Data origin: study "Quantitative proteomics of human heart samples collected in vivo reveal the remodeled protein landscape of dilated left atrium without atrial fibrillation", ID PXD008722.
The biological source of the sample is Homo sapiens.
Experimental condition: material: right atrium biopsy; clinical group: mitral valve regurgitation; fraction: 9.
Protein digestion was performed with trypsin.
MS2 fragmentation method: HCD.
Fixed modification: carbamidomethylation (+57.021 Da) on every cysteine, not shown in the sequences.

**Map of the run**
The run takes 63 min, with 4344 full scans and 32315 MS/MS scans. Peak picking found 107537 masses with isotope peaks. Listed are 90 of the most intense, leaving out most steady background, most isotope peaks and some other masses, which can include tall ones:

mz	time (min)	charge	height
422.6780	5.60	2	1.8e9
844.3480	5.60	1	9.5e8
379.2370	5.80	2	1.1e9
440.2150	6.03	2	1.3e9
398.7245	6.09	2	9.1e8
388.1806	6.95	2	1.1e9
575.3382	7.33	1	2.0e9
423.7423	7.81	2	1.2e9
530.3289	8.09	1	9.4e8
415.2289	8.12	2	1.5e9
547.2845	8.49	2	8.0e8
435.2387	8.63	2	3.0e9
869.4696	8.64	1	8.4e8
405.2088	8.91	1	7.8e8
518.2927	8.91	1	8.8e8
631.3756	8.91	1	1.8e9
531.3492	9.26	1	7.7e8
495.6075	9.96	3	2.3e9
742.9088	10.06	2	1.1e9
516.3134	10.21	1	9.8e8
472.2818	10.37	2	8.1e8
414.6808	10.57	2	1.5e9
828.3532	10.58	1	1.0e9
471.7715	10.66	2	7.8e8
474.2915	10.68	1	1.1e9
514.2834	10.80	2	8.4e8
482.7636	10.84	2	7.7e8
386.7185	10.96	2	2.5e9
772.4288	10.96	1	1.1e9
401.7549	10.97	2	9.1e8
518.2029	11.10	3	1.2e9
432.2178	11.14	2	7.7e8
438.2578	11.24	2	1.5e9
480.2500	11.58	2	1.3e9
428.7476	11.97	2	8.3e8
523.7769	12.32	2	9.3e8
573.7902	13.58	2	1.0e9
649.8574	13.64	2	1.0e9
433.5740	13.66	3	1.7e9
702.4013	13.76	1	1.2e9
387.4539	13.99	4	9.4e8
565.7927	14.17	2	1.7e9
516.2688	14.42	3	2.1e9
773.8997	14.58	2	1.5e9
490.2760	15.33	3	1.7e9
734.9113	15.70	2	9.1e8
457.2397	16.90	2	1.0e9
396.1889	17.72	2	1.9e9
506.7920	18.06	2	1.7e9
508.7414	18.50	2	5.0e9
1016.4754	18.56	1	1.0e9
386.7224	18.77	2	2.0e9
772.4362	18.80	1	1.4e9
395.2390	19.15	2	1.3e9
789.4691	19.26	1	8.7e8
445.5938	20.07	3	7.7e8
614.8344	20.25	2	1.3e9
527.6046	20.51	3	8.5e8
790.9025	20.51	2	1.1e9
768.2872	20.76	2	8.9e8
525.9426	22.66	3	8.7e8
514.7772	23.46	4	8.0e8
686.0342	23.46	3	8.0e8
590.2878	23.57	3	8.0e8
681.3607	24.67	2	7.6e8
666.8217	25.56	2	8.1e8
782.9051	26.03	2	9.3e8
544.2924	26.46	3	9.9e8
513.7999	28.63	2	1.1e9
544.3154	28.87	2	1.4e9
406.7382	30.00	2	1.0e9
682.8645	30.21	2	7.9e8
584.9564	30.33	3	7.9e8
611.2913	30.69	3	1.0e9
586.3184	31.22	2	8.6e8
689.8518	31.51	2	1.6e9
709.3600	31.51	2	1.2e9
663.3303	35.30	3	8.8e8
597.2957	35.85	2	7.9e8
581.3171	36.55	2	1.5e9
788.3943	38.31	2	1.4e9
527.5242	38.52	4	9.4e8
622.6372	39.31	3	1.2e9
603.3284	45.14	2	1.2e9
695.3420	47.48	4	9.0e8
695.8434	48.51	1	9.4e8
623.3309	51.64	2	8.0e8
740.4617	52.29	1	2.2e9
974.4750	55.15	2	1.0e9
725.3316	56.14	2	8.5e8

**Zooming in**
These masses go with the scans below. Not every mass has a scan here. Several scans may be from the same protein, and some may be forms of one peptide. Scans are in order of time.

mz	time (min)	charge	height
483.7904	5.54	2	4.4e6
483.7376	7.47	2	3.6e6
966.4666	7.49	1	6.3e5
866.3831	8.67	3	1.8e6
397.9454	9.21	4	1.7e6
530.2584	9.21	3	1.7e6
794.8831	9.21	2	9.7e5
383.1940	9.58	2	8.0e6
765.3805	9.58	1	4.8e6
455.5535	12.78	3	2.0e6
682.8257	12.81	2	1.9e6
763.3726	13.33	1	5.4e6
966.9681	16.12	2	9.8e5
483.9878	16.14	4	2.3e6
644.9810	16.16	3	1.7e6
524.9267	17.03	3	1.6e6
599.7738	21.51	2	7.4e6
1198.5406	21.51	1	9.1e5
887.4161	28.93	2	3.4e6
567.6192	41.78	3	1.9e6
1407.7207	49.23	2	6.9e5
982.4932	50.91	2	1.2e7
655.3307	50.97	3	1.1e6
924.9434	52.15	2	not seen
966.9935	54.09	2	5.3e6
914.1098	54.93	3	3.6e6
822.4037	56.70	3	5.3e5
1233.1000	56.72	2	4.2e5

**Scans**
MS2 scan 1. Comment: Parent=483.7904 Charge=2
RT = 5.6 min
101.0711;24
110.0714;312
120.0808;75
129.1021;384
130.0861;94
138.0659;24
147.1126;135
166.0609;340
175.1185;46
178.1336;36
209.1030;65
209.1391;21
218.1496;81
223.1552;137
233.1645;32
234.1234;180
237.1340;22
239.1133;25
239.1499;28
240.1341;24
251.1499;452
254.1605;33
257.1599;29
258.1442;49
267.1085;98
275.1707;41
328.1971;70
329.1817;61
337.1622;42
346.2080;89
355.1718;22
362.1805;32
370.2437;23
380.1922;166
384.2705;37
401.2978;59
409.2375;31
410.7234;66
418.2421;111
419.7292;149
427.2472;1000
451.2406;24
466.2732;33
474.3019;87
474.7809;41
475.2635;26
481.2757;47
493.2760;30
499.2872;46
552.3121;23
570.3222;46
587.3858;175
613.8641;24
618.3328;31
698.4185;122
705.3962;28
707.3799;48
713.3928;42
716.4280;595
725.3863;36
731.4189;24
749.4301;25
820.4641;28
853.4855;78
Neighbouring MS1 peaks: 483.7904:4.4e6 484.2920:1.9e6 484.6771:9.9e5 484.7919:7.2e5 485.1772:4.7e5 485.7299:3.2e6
Peptide call: IHELKQAK
Certainty: confident
Not ruled out: none
Peak identities: 101.0711 (Imm-Q) | 110.0714 (Imm-H) | 129.1021 (y1-H2O) | 130.0861 (y1-NH3) | 147.1126 (y1) | 218.1496 (y2) | 223.1552 (a2) | 239.1133 (internal HE-CO) | 251.1499 (b2) | 257.1599 (internal KQ) | 267.1085 (internal HE) | 328.1971 (y3-H2O) | 329.1817 (y3-NH3) | 346.2080 (y3) | 362.1805 (b3-H2O) | 370.2437 (internal LKQ) | 380.1922 (b3) | 418.2421 (y7-H2O 2+) | 427.2472 (y7 2+) | 474.3019 (y4) | 474.7809 (p-H2O 2+) | 475.2635 (b4-H2O) | 493.2760 (b4) | 499.2872 (internal ELKQ) | 587.3858 (y5) | 698.4185 (y6-H2O) | 716.4280 (y6) | 731.4189 (b6-H2O) | 749.4301 (b6) | 820.4641 (b7) | 853.4855 (y7)

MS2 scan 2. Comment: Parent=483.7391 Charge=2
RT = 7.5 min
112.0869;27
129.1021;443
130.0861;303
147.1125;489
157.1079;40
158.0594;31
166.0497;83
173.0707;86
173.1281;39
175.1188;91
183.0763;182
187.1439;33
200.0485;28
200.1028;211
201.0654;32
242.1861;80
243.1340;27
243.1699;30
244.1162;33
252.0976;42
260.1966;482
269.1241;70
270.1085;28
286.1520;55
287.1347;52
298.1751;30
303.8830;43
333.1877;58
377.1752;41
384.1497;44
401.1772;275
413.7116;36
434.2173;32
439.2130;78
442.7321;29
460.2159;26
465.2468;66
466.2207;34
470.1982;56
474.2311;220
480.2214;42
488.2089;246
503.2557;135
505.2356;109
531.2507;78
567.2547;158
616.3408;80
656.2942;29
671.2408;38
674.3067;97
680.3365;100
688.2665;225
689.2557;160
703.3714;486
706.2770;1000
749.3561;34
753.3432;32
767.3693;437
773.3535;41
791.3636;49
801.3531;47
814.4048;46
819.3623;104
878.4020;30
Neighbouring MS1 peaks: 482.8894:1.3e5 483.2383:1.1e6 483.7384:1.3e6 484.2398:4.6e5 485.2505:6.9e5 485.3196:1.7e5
Peptide call: AQSLSM[Oxidation]GTR
Certainty: confident
Not ruled out: none
Peak identities: 112.0869 (Imm-R-NH3) | 157.1079 (y1-H2O) | 175.1188 (y1) | 183.0763 (b2-NH3) | 200.1028 (b2) | 269.1241 (b3-H2O) | 270.1085 (b3-NH3) | 287.1347 (b3) | 333.1877 (y3) | 439.2130 (y8-H2O 2+) | 480.2214 (y4) | 503.2557 (y5-CH4SO) | 567.2547 (y5) | 616.3408 (y6-CH4SO) | 680.3365 (y6) | 703.3714 (y7-CH4SO) | 749.3561 (y7-H2O) | 767.3693 (y7) | 878.4020 (y8-NH3)

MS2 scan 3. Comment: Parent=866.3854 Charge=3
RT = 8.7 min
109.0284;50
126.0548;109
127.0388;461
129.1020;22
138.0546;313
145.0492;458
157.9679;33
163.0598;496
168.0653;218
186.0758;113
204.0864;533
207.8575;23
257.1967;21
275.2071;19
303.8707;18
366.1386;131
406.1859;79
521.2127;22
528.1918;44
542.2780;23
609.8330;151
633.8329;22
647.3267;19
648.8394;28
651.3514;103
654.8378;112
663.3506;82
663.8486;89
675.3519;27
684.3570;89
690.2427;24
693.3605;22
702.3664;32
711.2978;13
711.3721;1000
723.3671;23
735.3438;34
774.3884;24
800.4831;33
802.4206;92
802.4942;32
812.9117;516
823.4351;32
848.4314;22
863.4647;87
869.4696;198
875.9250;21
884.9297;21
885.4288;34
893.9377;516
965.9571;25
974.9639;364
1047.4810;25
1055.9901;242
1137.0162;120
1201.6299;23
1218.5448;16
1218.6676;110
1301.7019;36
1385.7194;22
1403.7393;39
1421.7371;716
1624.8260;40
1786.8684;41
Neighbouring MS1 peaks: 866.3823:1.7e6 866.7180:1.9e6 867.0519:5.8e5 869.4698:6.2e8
Peptide call: KKN[Glycan:HexNAc2Hex6]ITLDCAR
Certainty: probable
Not ruled out: none
Peak identities: 129.1020 (b2 2+) | 138.0546 (HexNAc fragment oxonium) | 168.0653 (HexNAc-2H2O oxonium) | 186.0758 (HexNAc-H2O oxonium) | 204.0864 (HexNAc oxonium) | 257.1967 (b2) | 366.1386 (HexHexNAc oxonium) | 406.1859 (y3) | 521.2127 (y4) | 528.1918 (Hex2HexNAc oxonium) | 542.2780 (Y2 3+) | 609.8330 (Y0 2+) | 711.3721 (Y1 2+) | 735.3438 (y6) | 812.9117 (Y2 2+) | 848.4314 (y7) | 893.9377 (Y3 2+) | 974.9639 (Y4 2+) | 1055.9901 (Y5 2+) | 1218.6676 (Y0) | 1421.7371 (Y1) | 1624.8260 (Y2) | 1786.8684 (Y3)

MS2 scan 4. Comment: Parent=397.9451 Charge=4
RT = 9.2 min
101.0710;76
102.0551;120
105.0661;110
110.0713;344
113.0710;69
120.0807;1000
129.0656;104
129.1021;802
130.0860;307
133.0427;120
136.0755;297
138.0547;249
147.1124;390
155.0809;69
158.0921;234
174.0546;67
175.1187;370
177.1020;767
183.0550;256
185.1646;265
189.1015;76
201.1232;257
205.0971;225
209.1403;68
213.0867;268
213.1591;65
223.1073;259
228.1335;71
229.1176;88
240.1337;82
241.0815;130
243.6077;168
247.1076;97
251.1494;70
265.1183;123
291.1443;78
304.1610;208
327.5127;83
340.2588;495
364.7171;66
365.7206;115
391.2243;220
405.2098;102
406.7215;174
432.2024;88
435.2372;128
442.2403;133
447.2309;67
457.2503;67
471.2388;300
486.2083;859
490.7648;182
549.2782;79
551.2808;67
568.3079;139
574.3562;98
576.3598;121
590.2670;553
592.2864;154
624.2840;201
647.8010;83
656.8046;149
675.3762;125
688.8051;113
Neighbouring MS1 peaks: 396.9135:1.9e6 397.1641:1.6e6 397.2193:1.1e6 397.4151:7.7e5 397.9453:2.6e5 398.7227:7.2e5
Peptide call: IVEYEKEM[Oxidation]EKM[Oxidation]K
Certainty: probable
Not ruled out: none
Peak identities: 102.0551 (Imm-E) | 129.1021 (y1-H2O) | 130.0860 (y1-NH3) | 136.0755 (Imm-Y) | 147.1124 (y1) | 185.1646 (a2) | 213.1591 (b2) | 551.2808 (y4) | 592.2864 (y9-CH4SO 2+) | 624.2840 (y9 2+) | 656.8046 (y10-CH4SO 2+) | 688.8051 (y10 2+)

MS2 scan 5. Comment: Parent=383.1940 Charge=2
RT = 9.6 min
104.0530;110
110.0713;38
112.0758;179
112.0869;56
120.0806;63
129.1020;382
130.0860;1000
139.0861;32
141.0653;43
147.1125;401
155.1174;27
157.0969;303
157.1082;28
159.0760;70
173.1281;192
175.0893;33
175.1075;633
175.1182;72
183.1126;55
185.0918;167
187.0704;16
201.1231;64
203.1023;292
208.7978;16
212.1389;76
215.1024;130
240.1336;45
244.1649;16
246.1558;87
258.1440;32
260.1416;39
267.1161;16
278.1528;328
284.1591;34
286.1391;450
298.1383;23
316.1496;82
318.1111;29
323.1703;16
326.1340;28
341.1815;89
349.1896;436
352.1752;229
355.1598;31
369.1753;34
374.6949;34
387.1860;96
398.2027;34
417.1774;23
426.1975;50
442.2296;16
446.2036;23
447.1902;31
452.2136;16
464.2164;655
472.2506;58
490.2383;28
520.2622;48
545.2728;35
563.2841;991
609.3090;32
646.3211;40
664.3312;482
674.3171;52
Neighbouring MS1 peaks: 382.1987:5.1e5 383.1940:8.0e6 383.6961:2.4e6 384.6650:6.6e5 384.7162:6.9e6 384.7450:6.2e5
Peptide call: TTVDAMK
Certainty: confident
Not ruled out: none
Peak identities: 104.0530 (Imm-M) | 129.1020 (y1-H2O) | 130.0860 (y1-NH3) | 147.1125 (y1) | 159.0760 (internal DA-CO) | 173.1281 (internal TV-CO) | 175.1075 (a2) | 183.1126 (internal TV-H2O) | 185.0918 (b2-H2O) | 187.0704 (internal DA) | 201.1231 (internal TV) | 203.1023 (b2) | 215.1024 (internal VD) | 260.1416 (y2-H2O) | 278.1528 (y2) | 284.1591 (b3-H2O) | 286.1391 (internal VDA) | 298.1383 (internal TVD-H2O) | 316.1496 (internal TVD) | 318.1111 (internal DAM) | 349.1896 (y3) | 387.1860 (internal TVDA) | 417.1774 (internal VDAM) | 446.2036 (y4-H2O) | 447.1902 (y4-NH3) | 464.2164 (y4) | 545.2728 (y5-H2O) | 563.2841 (y5) | 646.3211 (y6-H2O) | 664.3312 (y6)

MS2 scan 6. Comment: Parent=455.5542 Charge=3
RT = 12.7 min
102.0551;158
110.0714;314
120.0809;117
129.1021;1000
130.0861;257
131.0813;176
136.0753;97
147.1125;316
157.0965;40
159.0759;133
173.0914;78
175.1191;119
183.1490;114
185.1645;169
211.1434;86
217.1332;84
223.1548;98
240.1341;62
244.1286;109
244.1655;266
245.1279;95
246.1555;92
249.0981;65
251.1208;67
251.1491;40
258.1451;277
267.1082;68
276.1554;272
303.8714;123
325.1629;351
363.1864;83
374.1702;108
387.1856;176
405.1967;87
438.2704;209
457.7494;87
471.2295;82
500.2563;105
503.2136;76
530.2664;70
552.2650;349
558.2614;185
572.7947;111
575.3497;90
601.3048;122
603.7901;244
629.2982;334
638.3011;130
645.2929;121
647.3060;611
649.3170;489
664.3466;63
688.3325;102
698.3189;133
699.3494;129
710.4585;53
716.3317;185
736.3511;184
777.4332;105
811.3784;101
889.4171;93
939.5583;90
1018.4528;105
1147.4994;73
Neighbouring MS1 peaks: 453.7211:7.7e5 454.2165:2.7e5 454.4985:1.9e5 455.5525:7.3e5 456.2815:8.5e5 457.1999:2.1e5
Peptide call: ASGRGAESPFEEK
Certainty: confident
Not ruled out: none
Peak identities: 102.0551 (Imm-E) | 120.0809 (Imm-F) | 129.1021 (y1-H2O) | 130.0861 (y1-NH3) | 131.0813 (a2) | 147.1125 (y1) | 159.0759 (b2) | 217.1332 (internal PF-CO) | 245.1279 (internal PF) | 258.1451 (y2-H2O) | 276.1554 (y2) | 325.1629 (y5 2+) | 374.1702 (internal PFE) | 387.1856 (y3-H2O) | 405.1967 (y3) | 500.2563 (b6) | 503.2136 (internal PFEE) | 552.2650 (y4) | 601.3048 (a7) | 603.7901 (y11 2+) | 629.2982 (b7) | 638.3011 (y12-H2O 2+) | 647.3060 (y12 2+) | 649.3170 (y5) | 688.3325 (a8) | 698.3189 (b8-H2O) | 716.3317 (b8) | 736.3511 (y6)

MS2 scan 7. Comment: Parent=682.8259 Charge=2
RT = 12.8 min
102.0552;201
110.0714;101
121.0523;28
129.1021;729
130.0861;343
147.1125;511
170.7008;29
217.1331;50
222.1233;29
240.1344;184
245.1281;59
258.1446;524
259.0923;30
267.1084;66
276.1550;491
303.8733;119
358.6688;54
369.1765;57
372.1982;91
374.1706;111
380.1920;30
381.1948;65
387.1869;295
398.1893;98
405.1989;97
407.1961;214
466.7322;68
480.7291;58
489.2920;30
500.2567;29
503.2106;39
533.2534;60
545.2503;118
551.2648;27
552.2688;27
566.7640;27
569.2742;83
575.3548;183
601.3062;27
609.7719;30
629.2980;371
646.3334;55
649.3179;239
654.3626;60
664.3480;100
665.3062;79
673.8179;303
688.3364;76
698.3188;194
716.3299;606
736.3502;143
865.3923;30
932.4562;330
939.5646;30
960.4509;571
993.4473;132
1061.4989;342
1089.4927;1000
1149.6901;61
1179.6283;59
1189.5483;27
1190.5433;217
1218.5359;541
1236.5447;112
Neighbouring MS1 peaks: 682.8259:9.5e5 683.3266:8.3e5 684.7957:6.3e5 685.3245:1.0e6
Same neutral mass as scan 6, in a different charge state and at about the same time. Recurring here: scan 6's b7, b8, y1, y2, y3, y4, y5 and y6.
Peptide call: ASGRGAESPFEEK
Certainty: confident
Not ruled out: none
Peak identities: 102.0552 (Imm-E) | 129.1021 (y1-H2O) | 130.0861 (y1-NH3) | 147.1125 (y1) | 217.1331 (internal PF-CO) | 245.1281 (internal PF) | 258.1446 (y2-H2O) | 259.0923 (internal EE) | 276.1550 (y2) | 358.6688 (b8 2+) | 372.1982 (b4) | 374.1706 (internal PFE) | 387.1869 (y3-H2O) | 398.1893 (b9-H2O 2+) | 405.1989 (y3) | 407.1961 (b9 2+) | 480.7291 (b10 2+) | 500.2567 (b6) | 503.2106 (internal PFEE) | 545.2503 (b11 2+) | 552.2688 (y4) | 566.7640 (y10-NH3 2+) | 601.3062 (a7) | 609.7719 (b12 2+) | 629.2980 (b7) | 649.3179 (y5) | 673.8179 (p-H2O 2+) | 688.3364 (a8) | 698.3188 (b8-H2O) | 716.3299 (b8) | 736.3502 (y6) | 865.3923 (y7) | 932.4562 (a10) | 960.4509 (b10) | 993.4473 (y9) | 1061.4989 (a11) | 1089.4927 (b11) | 1189.5483 (y11-NH3) | 1190.5433 (a12) | 1218.5359 (b12)

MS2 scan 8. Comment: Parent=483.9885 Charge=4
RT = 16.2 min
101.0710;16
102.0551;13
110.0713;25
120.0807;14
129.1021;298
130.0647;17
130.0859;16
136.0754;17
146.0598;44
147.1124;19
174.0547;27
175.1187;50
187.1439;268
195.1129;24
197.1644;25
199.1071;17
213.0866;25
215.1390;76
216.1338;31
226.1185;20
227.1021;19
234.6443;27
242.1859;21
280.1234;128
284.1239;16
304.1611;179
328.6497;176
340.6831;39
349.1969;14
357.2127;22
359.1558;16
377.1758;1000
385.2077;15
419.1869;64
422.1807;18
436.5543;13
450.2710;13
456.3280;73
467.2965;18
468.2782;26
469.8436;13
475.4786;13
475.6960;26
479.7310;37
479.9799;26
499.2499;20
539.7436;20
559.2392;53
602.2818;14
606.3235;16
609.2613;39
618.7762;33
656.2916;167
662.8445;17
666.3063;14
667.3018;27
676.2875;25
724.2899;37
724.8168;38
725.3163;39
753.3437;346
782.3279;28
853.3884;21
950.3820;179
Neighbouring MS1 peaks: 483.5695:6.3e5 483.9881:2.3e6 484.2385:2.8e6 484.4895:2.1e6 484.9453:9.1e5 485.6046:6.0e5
Peptide call: KIKDPDASKPEDW[Trp->Kynurenin]DER
Certainty: probable
Not ruled out: none
Peak identities: 102.0551 (Imm-E) | 175.1187 (y1) | 234.6443 (b4-NH3 2+) | 242.1859 (b2) | 284.1239 (internal PDA) | 304.1611 (y2) | 340.6831 (b6-NH3 2+) | 349.1969 (b6 2+) | 357.2127 (internal IKD) | 419.1869 (y3) | 467.2965 (b4-H2O) | 468.2782 (b4-NH3) | 475.6960 (y7 2+) | 479.7310 (p-NH3 4+) | 479.9799 (p-NH3 4+ M+1) | 499.2499 (internal PDASK) | 539.7436 (y8 2+) | 602.2818 (y15 3+) | 609.2613 (y4) | 618.7762 (y10 2+) | 662.8445 (b12 2+) | 676.2875 (y11 2+) | 724.2899 (y5) | 724.8168 (y12 2+) | 725.3163 (y12 2+ M+1) | 782.3279 (y13 2+) | 950.3820 (y7)

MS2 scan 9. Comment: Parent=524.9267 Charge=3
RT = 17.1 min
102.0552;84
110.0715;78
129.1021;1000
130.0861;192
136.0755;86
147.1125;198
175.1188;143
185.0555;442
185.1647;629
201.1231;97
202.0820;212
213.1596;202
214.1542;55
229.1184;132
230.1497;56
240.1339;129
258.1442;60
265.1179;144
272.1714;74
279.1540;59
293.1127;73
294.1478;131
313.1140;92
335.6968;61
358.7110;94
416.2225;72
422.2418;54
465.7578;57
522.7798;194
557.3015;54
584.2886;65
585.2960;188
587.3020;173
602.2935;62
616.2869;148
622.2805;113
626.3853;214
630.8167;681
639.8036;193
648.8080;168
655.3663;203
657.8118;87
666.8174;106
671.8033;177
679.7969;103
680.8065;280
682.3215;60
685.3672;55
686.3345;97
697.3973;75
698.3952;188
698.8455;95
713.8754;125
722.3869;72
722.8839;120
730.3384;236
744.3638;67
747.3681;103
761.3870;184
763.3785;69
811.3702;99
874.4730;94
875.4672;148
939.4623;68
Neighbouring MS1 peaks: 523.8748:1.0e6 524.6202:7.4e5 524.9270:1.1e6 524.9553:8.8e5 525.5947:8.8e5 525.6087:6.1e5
Against scan 4, the neutral mass is about 15.99 Da lighter. The peaks in common include scan 4's b2 and y1. Shifted by that mass, divided by the ion's charge: scan 4's y9 2+ to 616.2869, y10 2+ to 680.8065.
Peptide call: IVEYEKEMEKM[Oxidation]K
Certainty: confident
Not ruled out: none
Peak identities: 102.0552 (Imm-E) | 129.1021 (y1-H2O) | 130.0861 (y1-NH3) | 136.0755 (Imm-Y) | 147.1125 (y1) | 185.1647 (a2) | 213.1596 (b2) | 230.1497 (y2-CH4SO) | 294.1478 (y2) | 422.2418 (y3) | 584.2886 (y9-CH4SO 2+) | 616.2869 (y9 2+) | 648.8080 (y10-CH4SO 2+) | 671.8033 (y10-H2O 2+) | 680.8065 (y10 2+) | 682.3215 (y5) | 730.3384 (y11 2+) | 747.3681 (y6-CH4SO) | 811.3702 (y6) | 875.4672 (y7-CH4SO) | 939.4623 (y7)

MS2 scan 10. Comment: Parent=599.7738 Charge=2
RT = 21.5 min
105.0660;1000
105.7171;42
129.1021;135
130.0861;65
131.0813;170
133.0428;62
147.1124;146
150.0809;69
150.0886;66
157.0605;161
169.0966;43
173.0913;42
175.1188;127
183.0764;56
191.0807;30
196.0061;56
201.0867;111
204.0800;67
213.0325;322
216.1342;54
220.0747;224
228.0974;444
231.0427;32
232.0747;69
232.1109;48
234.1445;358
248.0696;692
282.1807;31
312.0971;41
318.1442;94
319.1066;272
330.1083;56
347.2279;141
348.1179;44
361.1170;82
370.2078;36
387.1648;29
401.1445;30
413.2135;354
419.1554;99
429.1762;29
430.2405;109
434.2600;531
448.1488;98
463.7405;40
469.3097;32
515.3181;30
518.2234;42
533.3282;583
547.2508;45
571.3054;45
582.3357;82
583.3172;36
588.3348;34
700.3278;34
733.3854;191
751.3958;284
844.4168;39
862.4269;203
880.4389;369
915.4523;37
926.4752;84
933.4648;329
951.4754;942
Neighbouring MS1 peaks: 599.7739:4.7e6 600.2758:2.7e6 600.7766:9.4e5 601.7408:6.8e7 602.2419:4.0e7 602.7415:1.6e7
Peptide call: SCAEW[Dioxidation]VSLSK
Certainty: probable
Not ruled out: none
Peak identities: 129.1021 (y1-H2O) | 130.0861 (y1-NH3) | 133.0428 (Imm-C(cam)) | 147.1124 (y1) | 173.0913 (internal AE-CO) | 183.0764 (internal AE-H2O) | 201.0867 (internal AE) | 204.0800 (internal CA-CO) | 216.1342 (y2-H2O) | 220.0747 (a2) | 232.0747 (internal CA) | 234.1445 (y2) | 248.0696 (b2) | 318.1442 (internal W[Dioxidation]V) | 319.1066 (b3) | 330.1083 (internal EW[Dioxidation]-H2O) | 347.2279 (y3) | 348.1179 (internal EW[Dioxidation]) | 361.1170 (internal CAE) | 401.1445 (internal AEW[Dioxidation]-H2O) | 419.1554 (internal AEW[Dioxidation]) | 434.2600 (y4) | 448.1488 (b4) | 515.3181 (y5-H2O) | 518.2234 (internal AEW[Dioxidation]V) | 533.3282 (y5) | 547.2508 (y9-H2O 2+) | 733.3854 (y6-H2O) | 751.3958 (y6) | 862.4269 (y7-H2O) | 880.4389 (y7) | 933.4648 (y8-H2O) | 951.4754 (y8)

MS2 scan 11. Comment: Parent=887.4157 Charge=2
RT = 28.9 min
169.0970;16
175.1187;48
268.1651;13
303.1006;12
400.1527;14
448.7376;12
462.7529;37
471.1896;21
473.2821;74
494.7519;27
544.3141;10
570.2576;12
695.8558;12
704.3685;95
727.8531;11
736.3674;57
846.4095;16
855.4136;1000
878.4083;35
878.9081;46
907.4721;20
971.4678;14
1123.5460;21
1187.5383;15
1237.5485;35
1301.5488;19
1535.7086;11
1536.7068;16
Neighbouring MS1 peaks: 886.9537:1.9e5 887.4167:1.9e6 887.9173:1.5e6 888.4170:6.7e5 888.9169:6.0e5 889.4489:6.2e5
Peptide call: [Acetyl]-MEPAVSEPM[Oxidation]RDQVAR
Certainty: confident
Not ruled out: none
Peak identities: 175.1187 (y1) | 268.1651 (internal PAV) | 303.1006 (b2) | 400.1527 (b3) | 462.7529 (y8-CH4SO 2+) | 471.1896 (b4) | 473.2821 (y4) | 494.7519 (y8 2+) | 570.2576 (b5) | 704.3685 (y13-CH4SO 2+) | 727.8531 (y13-NH3 2+) | 736.3674 (y13 2+) | 855.4136 (p-CH4SO 2+) | 878.4083 (p-H2O 2+) | 878.9081 (p-NH3 2+) | 971.4678 (y8-NH3) | 1187.5383 (y10-NH3) | 1237.5485 (b11-CH4SO) | 1301.5488 (b11) | 1535.7086 (b14-CH4SO) | 1536.7068 (b14-CH4SO M+1)

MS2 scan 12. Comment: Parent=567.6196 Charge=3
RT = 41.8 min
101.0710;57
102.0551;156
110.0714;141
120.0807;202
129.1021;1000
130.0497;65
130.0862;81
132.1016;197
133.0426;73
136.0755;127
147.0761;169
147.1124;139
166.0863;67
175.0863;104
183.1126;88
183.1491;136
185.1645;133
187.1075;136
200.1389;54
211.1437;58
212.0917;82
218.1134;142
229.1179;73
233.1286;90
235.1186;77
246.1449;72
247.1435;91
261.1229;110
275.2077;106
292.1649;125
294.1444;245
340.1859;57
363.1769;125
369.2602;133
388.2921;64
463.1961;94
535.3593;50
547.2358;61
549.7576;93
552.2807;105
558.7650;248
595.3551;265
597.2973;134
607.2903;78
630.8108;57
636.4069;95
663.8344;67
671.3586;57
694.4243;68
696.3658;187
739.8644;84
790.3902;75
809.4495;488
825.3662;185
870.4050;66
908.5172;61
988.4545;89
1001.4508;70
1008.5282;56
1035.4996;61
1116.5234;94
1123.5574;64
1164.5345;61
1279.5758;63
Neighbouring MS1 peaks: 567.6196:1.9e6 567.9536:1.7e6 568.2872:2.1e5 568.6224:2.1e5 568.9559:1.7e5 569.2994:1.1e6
Peptide call: KYPYW[Oxidation]PHQPIENL
Certainty: likely
Not ruled out: KYPYWP[Oxidation]HQPIENL, unlikely
Peak identities for the leading candidate: 101.0710 (Imm-Q) | 102.0551 (Imm-E) | 110.0714 (Imm-H) | 132.1016 (y1) | 136.0755 (Imm-Y) | 229.1179 (y2-NH3) | 246.1449 (y2) | 292.1649 (b2) | 340.1859 (internal PIE) | 363.1769 (internal PHQ) | 463.1961 (internal PYW[Oxidation]) | 549.7576 (b8-H2O 2+) | 552.2807 (b4) | 558.7650 (b8 2+) | 607.2903 (b9 2+) | 663.8344 (b10 2+) | 825.3662 (internal PYW[Oxidation]PHQ) | 1116.5234 (b8)

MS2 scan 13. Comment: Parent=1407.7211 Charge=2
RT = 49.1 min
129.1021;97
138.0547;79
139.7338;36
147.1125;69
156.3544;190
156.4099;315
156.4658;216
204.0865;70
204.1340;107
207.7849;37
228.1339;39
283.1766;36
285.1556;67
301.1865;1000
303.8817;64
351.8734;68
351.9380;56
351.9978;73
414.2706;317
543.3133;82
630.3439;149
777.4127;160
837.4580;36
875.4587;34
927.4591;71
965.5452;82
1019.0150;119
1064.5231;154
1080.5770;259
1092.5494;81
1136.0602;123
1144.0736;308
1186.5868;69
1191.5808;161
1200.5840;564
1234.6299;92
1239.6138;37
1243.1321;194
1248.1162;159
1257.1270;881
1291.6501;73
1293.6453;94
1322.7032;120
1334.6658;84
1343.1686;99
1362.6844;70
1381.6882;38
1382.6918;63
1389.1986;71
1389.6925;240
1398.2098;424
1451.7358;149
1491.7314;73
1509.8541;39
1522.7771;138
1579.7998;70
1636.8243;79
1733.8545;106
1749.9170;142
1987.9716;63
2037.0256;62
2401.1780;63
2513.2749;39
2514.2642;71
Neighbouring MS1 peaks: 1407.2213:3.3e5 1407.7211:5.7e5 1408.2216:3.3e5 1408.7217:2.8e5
Peptide call: VQGLEGPRKDLEEAGGLGTEFSELPGK as its M+1 isotope
Certainty: confident
Not ruled out: none
Peak identities: 129.1021 (y1-H2O) | 147.1125 (y1) | 204.1340 (y2) | 228.1339 (b2) | 283.1766 (y3-H2O) | 285.1556 (b3) | 301.1865 (y3) | 414.2706 (y4) | 543.3133 (y5) | 630.3439 (y6) | 777.4127 (y7) | 837.4580 (b8) | 875.4587 (b17 2+) | 965.5452 (b9) | 1019.0150 (b20 2+) | 1064.5231 (y10) | 1080.5770 (b10) | 1092.5494 (b21 2+) | 1136.0602 (b22 2+) | 1144.0736 (y22 2+) | 1191.5808 (b23-H2O 2+) | 1200.5840 (b23 2+) | 1234.6299 (y12) | 1248.1162 (b24-H2O 2+) | 1257.1270 (b24 2+) | 1291.6501 (y13) | 1293.6453 (y25 2+) | 1322.7032 (b12) | 1362.6844 (y14) | 1398.2098 (p-H2O 2+) | 1451.7358 (b13) | 1491.7314 (y15) | 1522.7771 (b14) | 1579.7998 (b15) | 1636.8243 (b16) | 1733.8545 (y17) | 1749.9170 (b17) | 2037.0256 (b20)

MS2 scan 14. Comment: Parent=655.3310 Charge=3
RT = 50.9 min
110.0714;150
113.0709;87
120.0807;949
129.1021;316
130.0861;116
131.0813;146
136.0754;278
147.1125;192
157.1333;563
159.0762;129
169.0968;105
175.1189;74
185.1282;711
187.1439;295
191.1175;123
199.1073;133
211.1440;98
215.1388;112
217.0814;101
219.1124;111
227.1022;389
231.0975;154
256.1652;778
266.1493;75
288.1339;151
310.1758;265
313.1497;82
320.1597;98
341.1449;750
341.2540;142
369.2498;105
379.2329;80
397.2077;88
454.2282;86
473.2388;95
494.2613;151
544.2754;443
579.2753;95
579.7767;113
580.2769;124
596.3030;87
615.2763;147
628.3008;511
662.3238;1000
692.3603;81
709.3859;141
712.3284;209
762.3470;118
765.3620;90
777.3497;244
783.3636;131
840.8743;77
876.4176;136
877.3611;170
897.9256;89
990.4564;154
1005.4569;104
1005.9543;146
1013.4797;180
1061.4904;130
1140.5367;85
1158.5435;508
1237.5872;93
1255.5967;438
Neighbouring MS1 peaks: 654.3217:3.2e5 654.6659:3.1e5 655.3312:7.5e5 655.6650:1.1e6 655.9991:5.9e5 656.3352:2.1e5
Peptide call: LAALPENPPAIDW[Dioxidation]AYYK
Certainty: probable
Not ruled out: none
Peak identities: 129.1021 (y1-H2O) | 130.0861 (y1-NH3) | 136.0754 (Imm-Y) | 147.1125 (y1) | 157.1333 (a2) | 169.0968 (internal PA) | 185.1282 (b2) | 199.1073 (internal PE-CO) | 211.1440 (internal LP) | 227.1022 (internal PE) | 256.1652 (b3) | 266.1493 (internal PPA) | 310.1758 (y2) | 341.1449 (internal PEN) | 341.2540 (a4) | 369.2498 (b4) | 379.2329 (internal PPAI) | 397.2077 (internal PAID) | 454.2282 (internal LPEN) | 473.2388 (y3) | 494.2613 (internal PPAID) | 544.2754 (y4) | 579.7767 (y9 2+) | 580.2769 (y9 2+ M+1) | 615.2763 (internal PAIDW[Dioxidation]) | 628.3008 (y10 2+) | 692.3603 (b7-NH3) | 709.3859 (b7) | 712.3284 (internal PPAIDW[Dioxidation]) | 762.3470 (y5) | 990.4564 (y7) | 1061.4904 (y8) | 1140.5367 (y9-H2O) | 1158.5435 (y9) | 1237.5872 (y10-H2O) | 1255.5967 (y10)

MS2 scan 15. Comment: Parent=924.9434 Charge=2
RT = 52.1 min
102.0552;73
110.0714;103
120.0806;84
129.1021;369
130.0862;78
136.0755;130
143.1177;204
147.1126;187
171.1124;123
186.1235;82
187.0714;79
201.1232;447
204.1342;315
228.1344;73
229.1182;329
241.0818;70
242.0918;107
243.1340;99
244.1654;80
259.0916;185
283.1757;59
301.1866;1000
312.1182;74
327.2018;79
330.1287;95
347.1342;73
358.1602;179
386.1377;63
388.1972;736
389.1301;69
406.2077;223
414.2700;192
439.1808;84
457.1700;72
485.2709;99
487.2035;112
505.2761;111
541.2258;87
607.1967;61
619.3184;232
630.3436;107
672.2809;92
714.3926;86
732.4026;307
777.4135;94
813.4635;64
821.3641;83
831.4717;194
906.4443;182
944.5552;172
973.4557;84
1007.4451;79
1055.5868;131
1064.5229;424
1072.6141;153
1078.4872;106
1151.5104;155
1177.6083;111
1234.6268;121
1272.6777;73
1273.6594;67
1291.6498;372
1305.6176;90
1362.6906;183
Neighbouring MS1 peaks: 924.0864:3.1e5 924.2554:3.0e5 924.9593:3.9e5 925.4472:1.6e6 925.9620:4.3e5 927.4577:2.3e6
Peptide call: DLEEAGGLGTEFSELPGK
Certainty: confident
Not ruled out: none
Peak identities: 102.0552 (Imm-E) | 120.0806 (Imm-F) | 129.1021 (y1-H2O) | 130.0862 (y1-NH3) | 143.1177 (internal GL-CO) | 147.1126 (y1) | 171.1124 (internal GL) | 186.1235 (y2-H2O) | 201.1232 (a2) | 204.1342 (y2) | 228.1344 (internal GGL) | 229.1182 (b2) | 241.0818 (internal EE-H2O) | 243.1340 (internal LE) | 259.0916 (internal EE) | 283.1757 (y3-H2O) | 301.1866 (y3) | 312.1182 (internal EEA-H2O) | 330.1287 (internal EEA) | 358.1602 (b3) | 414.2700 (y4) | 487.2035 (b4) | 630.3436 (y6) | 672.2809 (b7) | 777.4135 (y7) | 1064.5229 (y10) | 1177.6083 (y11) | 1234.6268 (y12) | 1291.6498 (y13) | 1362.6906 (y14)

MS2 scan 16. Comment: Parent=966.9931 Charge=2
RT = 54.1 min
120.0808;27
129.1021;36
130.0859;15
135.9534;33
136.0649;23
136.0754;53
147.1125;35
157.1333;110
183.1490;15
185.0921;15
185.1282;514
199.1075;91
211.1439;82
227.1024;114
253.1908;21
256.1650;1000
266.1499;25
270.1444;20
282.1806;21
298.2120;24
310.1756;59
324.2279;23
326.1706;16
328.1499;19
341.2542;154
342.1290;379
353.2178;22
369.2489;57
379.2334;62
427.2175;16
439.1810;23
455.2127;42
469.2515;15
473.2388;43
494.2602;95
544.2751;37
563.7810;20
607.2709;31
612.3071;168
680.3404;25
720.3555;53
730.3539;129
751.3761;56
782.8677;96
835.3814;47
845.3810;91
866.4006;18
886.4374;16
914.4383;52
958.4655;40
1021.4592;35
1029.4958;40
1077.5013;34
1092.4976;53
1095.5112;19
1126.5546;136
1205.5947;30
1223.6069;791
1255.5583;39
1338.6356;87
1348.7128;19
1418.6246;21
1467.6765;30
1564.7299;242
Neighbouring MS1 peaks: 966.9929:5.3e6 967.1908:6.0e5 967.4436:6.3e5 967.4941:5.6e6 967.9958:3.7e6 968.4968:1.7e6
Compared with scan 14, the neutral mass is about 31.00 Da lighter. Shared peaks include scan 14's b2, b3, b4, y1, y2, y3 and y4.
Peptide call: LAALPEN[Deamidated]PPAIDWAYYK
Certainty: confident
Not ruled out: none
Peak identities: 129.1021 (y1-H2O) | 130.0859 (y1-NH3) | 136.0754 (Imm-Y) | 147.1125 (y1) | 157.1333 (a2) | 183.1490 (internal LP-CO) | 185.1282 (b2) | 199.1075 (internal PE-CO) | 211.1439 (internal LP) | 227.1024 (internal PE) | 256.1650 (b3) | 266.1499 (internal PPA) | 282.1806 (internal ALP) | 310.1756 (y2) | 341.2542 (a4) | 342.1290 (internal PEN[Deamidated]) | 353.2178 (internal AALP) | 369.2489 (b4) | 379.2334 (internal PPAI) | 439.1810 (internal PEN[Deamidated]P) | 455.2127 (internal LPEN[Deamidated]) | 473.2388 (y3) | 494.2602 (internal PPAID) | 544.2751 (y4) | 563.7810 (y9 2+) | 607.2709 (internal PEN[Deamidated]PPA) | 612.3071 (y10 2+) | 680.3404 (internal PPAIDW) | 730.3539 (y5) | 782.8677 (y13 2+) | 845.3810 (y6) | 958.4655 (y7) | 1029.4958 (y8) | 1126.5546 (y9) | 1205.5947 (y10-H2O) | 1223.6069 (y10) | 1338.6356 (y11) | 1467.6765 (y12) | 1564.7299 (y13)

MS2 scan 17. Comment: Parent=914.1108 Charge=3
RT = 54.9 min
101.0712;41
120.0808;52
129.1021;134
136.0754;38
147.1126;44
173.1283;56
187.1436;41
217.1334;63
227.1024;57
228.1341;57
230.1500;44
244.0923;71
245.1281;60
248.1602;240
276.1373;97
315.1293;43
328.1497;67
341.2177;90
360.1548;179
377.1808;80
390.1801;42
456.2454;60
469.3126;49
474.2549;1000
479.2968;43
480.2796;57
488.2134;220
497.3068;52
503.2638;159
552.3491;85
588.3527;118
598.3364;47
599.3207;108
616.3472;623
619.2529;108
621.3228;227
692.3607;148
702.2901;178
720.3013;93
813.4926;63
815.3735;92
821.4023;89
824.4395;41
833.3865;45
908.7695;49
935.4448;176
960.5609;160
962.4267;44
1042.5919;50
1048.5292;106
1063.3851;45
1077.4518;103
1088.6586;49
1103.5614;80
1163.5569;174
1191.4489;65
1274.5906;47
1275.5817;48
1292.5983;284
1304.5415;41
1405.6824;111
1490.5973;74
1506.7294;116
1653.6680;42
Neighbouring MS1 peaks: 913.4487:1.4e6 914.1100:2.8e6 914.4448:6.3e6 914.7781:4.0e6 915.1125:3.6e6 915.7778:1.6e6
Peptide call: M[Oxidation]KNLIPFDQMTIEDLNEAFPETK
Certainty: confident
Not ruled out: none
Peak identities: 101.0712 (Imm-Q) | 120.0808 (Imm-F) | 129.1021 (y1-H2O) | 147.1126 (y1) | 217.1334 (internal PF-CO) | 227.1024 (internal PE) | 228.1341 (internal NL) | 230.1500 (y2-H2O) | 244.0923 (internal DQ) | 245.1281 (internal PF) | 248.1602 (y2) | 276.1373 (b2) | 315.1293 (internal NEA) | 328.1497 (internal PET) | 341.2177 (internal NLI) | 360.1548 (internal PFD) | 390.1801 (b3) | 456.2454 (y4-H2O) | 469.3126 (internal KNLI) | 474.2549 (y4) | 488.2134 (internal PFDQ) | 503.2638 (b4) | 552.3491 (b5-CH4SO) | 588.3527 (a5) | 598.3364 (b5-H2O) | 599.3207 (b5-NH3) | 616.3472 (b5) | 619.2529 (internal PFDQM) | 621.3228 (y5) | 692.3607 (y6) | 720.3013 (internal PFDQMT) | 821.4023 (y7) | 935.4448 (y8) | 1048.5292 (y9) | 1103.5614 (b9) | 1163.5569 (y10) | 1274.5906 (y11-H2O) | 1275.5817 (y11-NH3) | 1292.5983 (y11) | 1405.6824 (y12) | 1506.7294 (y13)

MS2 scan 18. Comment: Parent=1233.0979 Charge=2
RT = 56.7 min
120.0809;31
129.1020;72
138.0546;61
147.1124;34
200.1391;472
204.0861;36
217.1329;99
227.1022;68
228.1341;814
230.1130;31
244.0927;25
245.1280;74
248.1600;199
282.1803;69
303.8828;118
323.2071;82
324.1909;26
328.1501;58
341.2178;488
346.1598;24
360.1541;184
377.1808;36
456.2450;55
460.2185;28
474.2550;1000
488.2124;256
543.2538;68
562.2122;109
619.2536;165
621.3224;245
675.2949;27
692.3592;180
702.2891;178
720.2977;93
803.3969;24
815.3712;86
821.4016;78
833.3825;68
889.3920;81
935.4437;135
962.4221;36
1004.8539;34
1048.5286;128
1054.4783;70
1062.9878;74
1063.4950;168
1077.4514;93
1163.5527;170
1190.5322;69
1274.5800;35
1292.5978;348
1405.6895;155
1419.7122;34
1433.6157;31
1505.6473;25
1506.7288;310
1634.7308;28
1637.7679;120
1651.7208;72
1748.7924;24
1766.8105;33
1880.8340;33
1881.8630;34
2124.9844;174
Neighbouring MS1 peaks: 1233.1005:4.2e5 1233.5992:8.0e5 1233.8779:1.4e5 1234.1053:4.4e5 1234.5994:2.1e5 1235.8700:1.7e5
Relative to scan 17, the neutral mass is about 275.13 Da lighter. Recurring here: scan 17's y6, y7, y8, y9, y10, y11, y12 and y13. Shifted by that mass: that scan's b4 to 228.1341 (b2 here), b5 to 341.2178 (b3 here).
Peptide call: NLIPFDQMTIEDLNEAFPETK
Certainty: confident
Not ruled out: none
Peak identities: 120.0809 (Imm-F) | 129.1020 (y1-H2O) | 147.1124 (y1) | 200.1391 (a2) | 217.1329 (internal PF-CO) | 227.1022 (internal PE) | 228.1341 (b2) | 244.0927 (internal DQ) | 245.1280 (internal PF) | 248.1600 (y2) | 323.2071 (b3-H2O) | 324.1909 (b3-NH3) | 328.1501 (internal PET) | 341.2178 (b3) | 360.1541 (internal PFD) | 456.2450 (y4-H2O) | 474.2550 (y4) | 488.2124 (internal PFDQ) | 619.2536 (internal PFDQM) | 621.3224 (y5) | 692.3592 (y6) | 720.2977 (internal PFDQMT) | 803.3969 (y7-H2O) | 821.4016 (y7) | 935.4437 (y8) | 1048.5286 (y9) | 1054.4783 (y18-NH3 2+) | 1062.9878 (y18 2+) | 1063.4950 (y18 2+ M+1) | 1163.5527 (y10) | 1274.5800 (y11-H2O) | 1292.5978 (y11) | 1405.6895 (y12) | 1506.7288 (y13) | 1637.7679 (y14) | 1748.7924 (y15-NH3) | 2124.9844 (y18)

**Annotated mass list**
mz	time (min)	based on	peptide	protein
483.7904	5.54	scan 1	IHELKQAK	ACAD9
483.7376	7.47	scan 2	AQSLSM[Oxidation]GTR	AASS
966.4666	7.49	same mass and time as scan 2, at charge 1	AQSLSM[Oxidation]GTR	AASS
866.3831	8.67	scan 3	KKN[Glycan:HexNAc2Hex6]ITLDCAR	ITGA7
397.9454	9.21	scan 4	IVEYEKEM[Oxidation]EKM[Oxidation]K	ATP5PD
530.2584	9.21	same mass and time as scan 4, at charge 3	IVEYEKEM[Oxidation]EKM[Oxidation]K	ATP5PD
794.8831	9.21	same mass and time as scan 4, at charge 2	IVEYEKEM[Oxidation]EKM[Oxidation]K	ATP5PD
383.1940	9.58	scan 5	TTVDAMK	CHMP5
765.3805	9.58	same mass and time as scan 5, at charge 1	TTVDAMK	CHMP5
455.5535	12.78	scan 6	ASGRGAESPFEEK	MAP1B
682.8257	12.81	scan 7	ASGRGAESPFEEK	MAP1B
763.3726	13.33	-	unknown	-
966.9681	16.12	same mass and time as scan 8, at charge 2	KIKDPDASKPEDW[Trp->Kynurenin]DER	CALR
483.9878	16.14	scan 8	KIKDPDASKPEDW[Trp->Kynurenin]DER	CALR
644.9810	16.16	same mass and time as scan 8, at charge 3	KIKDPDASKPEDW[Trp->Kynurenin]DER	CALR
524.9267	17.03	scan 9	IVEYEKEMEKM[Oxidation]K	ATP5PD
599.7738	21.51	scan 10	SCAEW[Dioxidation]VSLSK	ATP5PD
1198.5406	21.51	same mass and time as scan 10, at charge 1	SCAEW[Dioxidation]VSLSK	ATP5PD
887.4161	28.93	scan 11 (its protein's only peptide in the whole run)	[Acetyl]-MEPAVSEPM[Oxidation]RDQVAR	NSDHL (rests on one peptide)
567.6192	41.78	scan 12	KYPYW[Oxidation]PHQPIENL (uncertain)	ATP5PD, if the peptide is right
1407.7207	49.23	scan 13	VQGLEGPRKDLEEAGGLGTEFSELPGK as its M+1 isotope	NES
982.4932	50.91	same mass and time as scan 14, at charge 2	LAALPENPPAIDW[Dioxidation]AYYK	ATP5PD
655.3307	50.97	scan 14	LAALPENPPAIDW[Dioxidation]AYYK	ATP5PD
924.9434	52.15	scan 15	DLEEAGGLGTEFSELPGK	NES
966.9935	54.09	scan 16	LAALPEN[Deamidated]PPAIDWAYYK	ATP5PD
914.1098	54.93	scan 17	M[Oxidation]KNLIPFDQMTIEDLNEAFPETK	ATP5PD
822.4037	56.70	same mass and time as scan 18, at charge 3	NLIPFDQMTIEDLNEAFPETK	ATP5PD
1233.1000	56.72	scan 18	NLIPFDQMTIEDLNEAFPETK	ATP5PD

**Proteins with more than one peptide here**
- Scans 4, 9, 10, 14, 16, 17 and 18: 5 peptides of ATP synthase peripheral stalk subunit d, mitochondrial (ATP5PD, O75947). These scans cover residues 42-58, 100-109 and 112-144 of its 161 residues. Scan 12 may belong here too.
- Scans 13 and 15: 2 peptides of Nestin (NES, P48681). These scans cover residues 1134-1160 of its 1621 residues.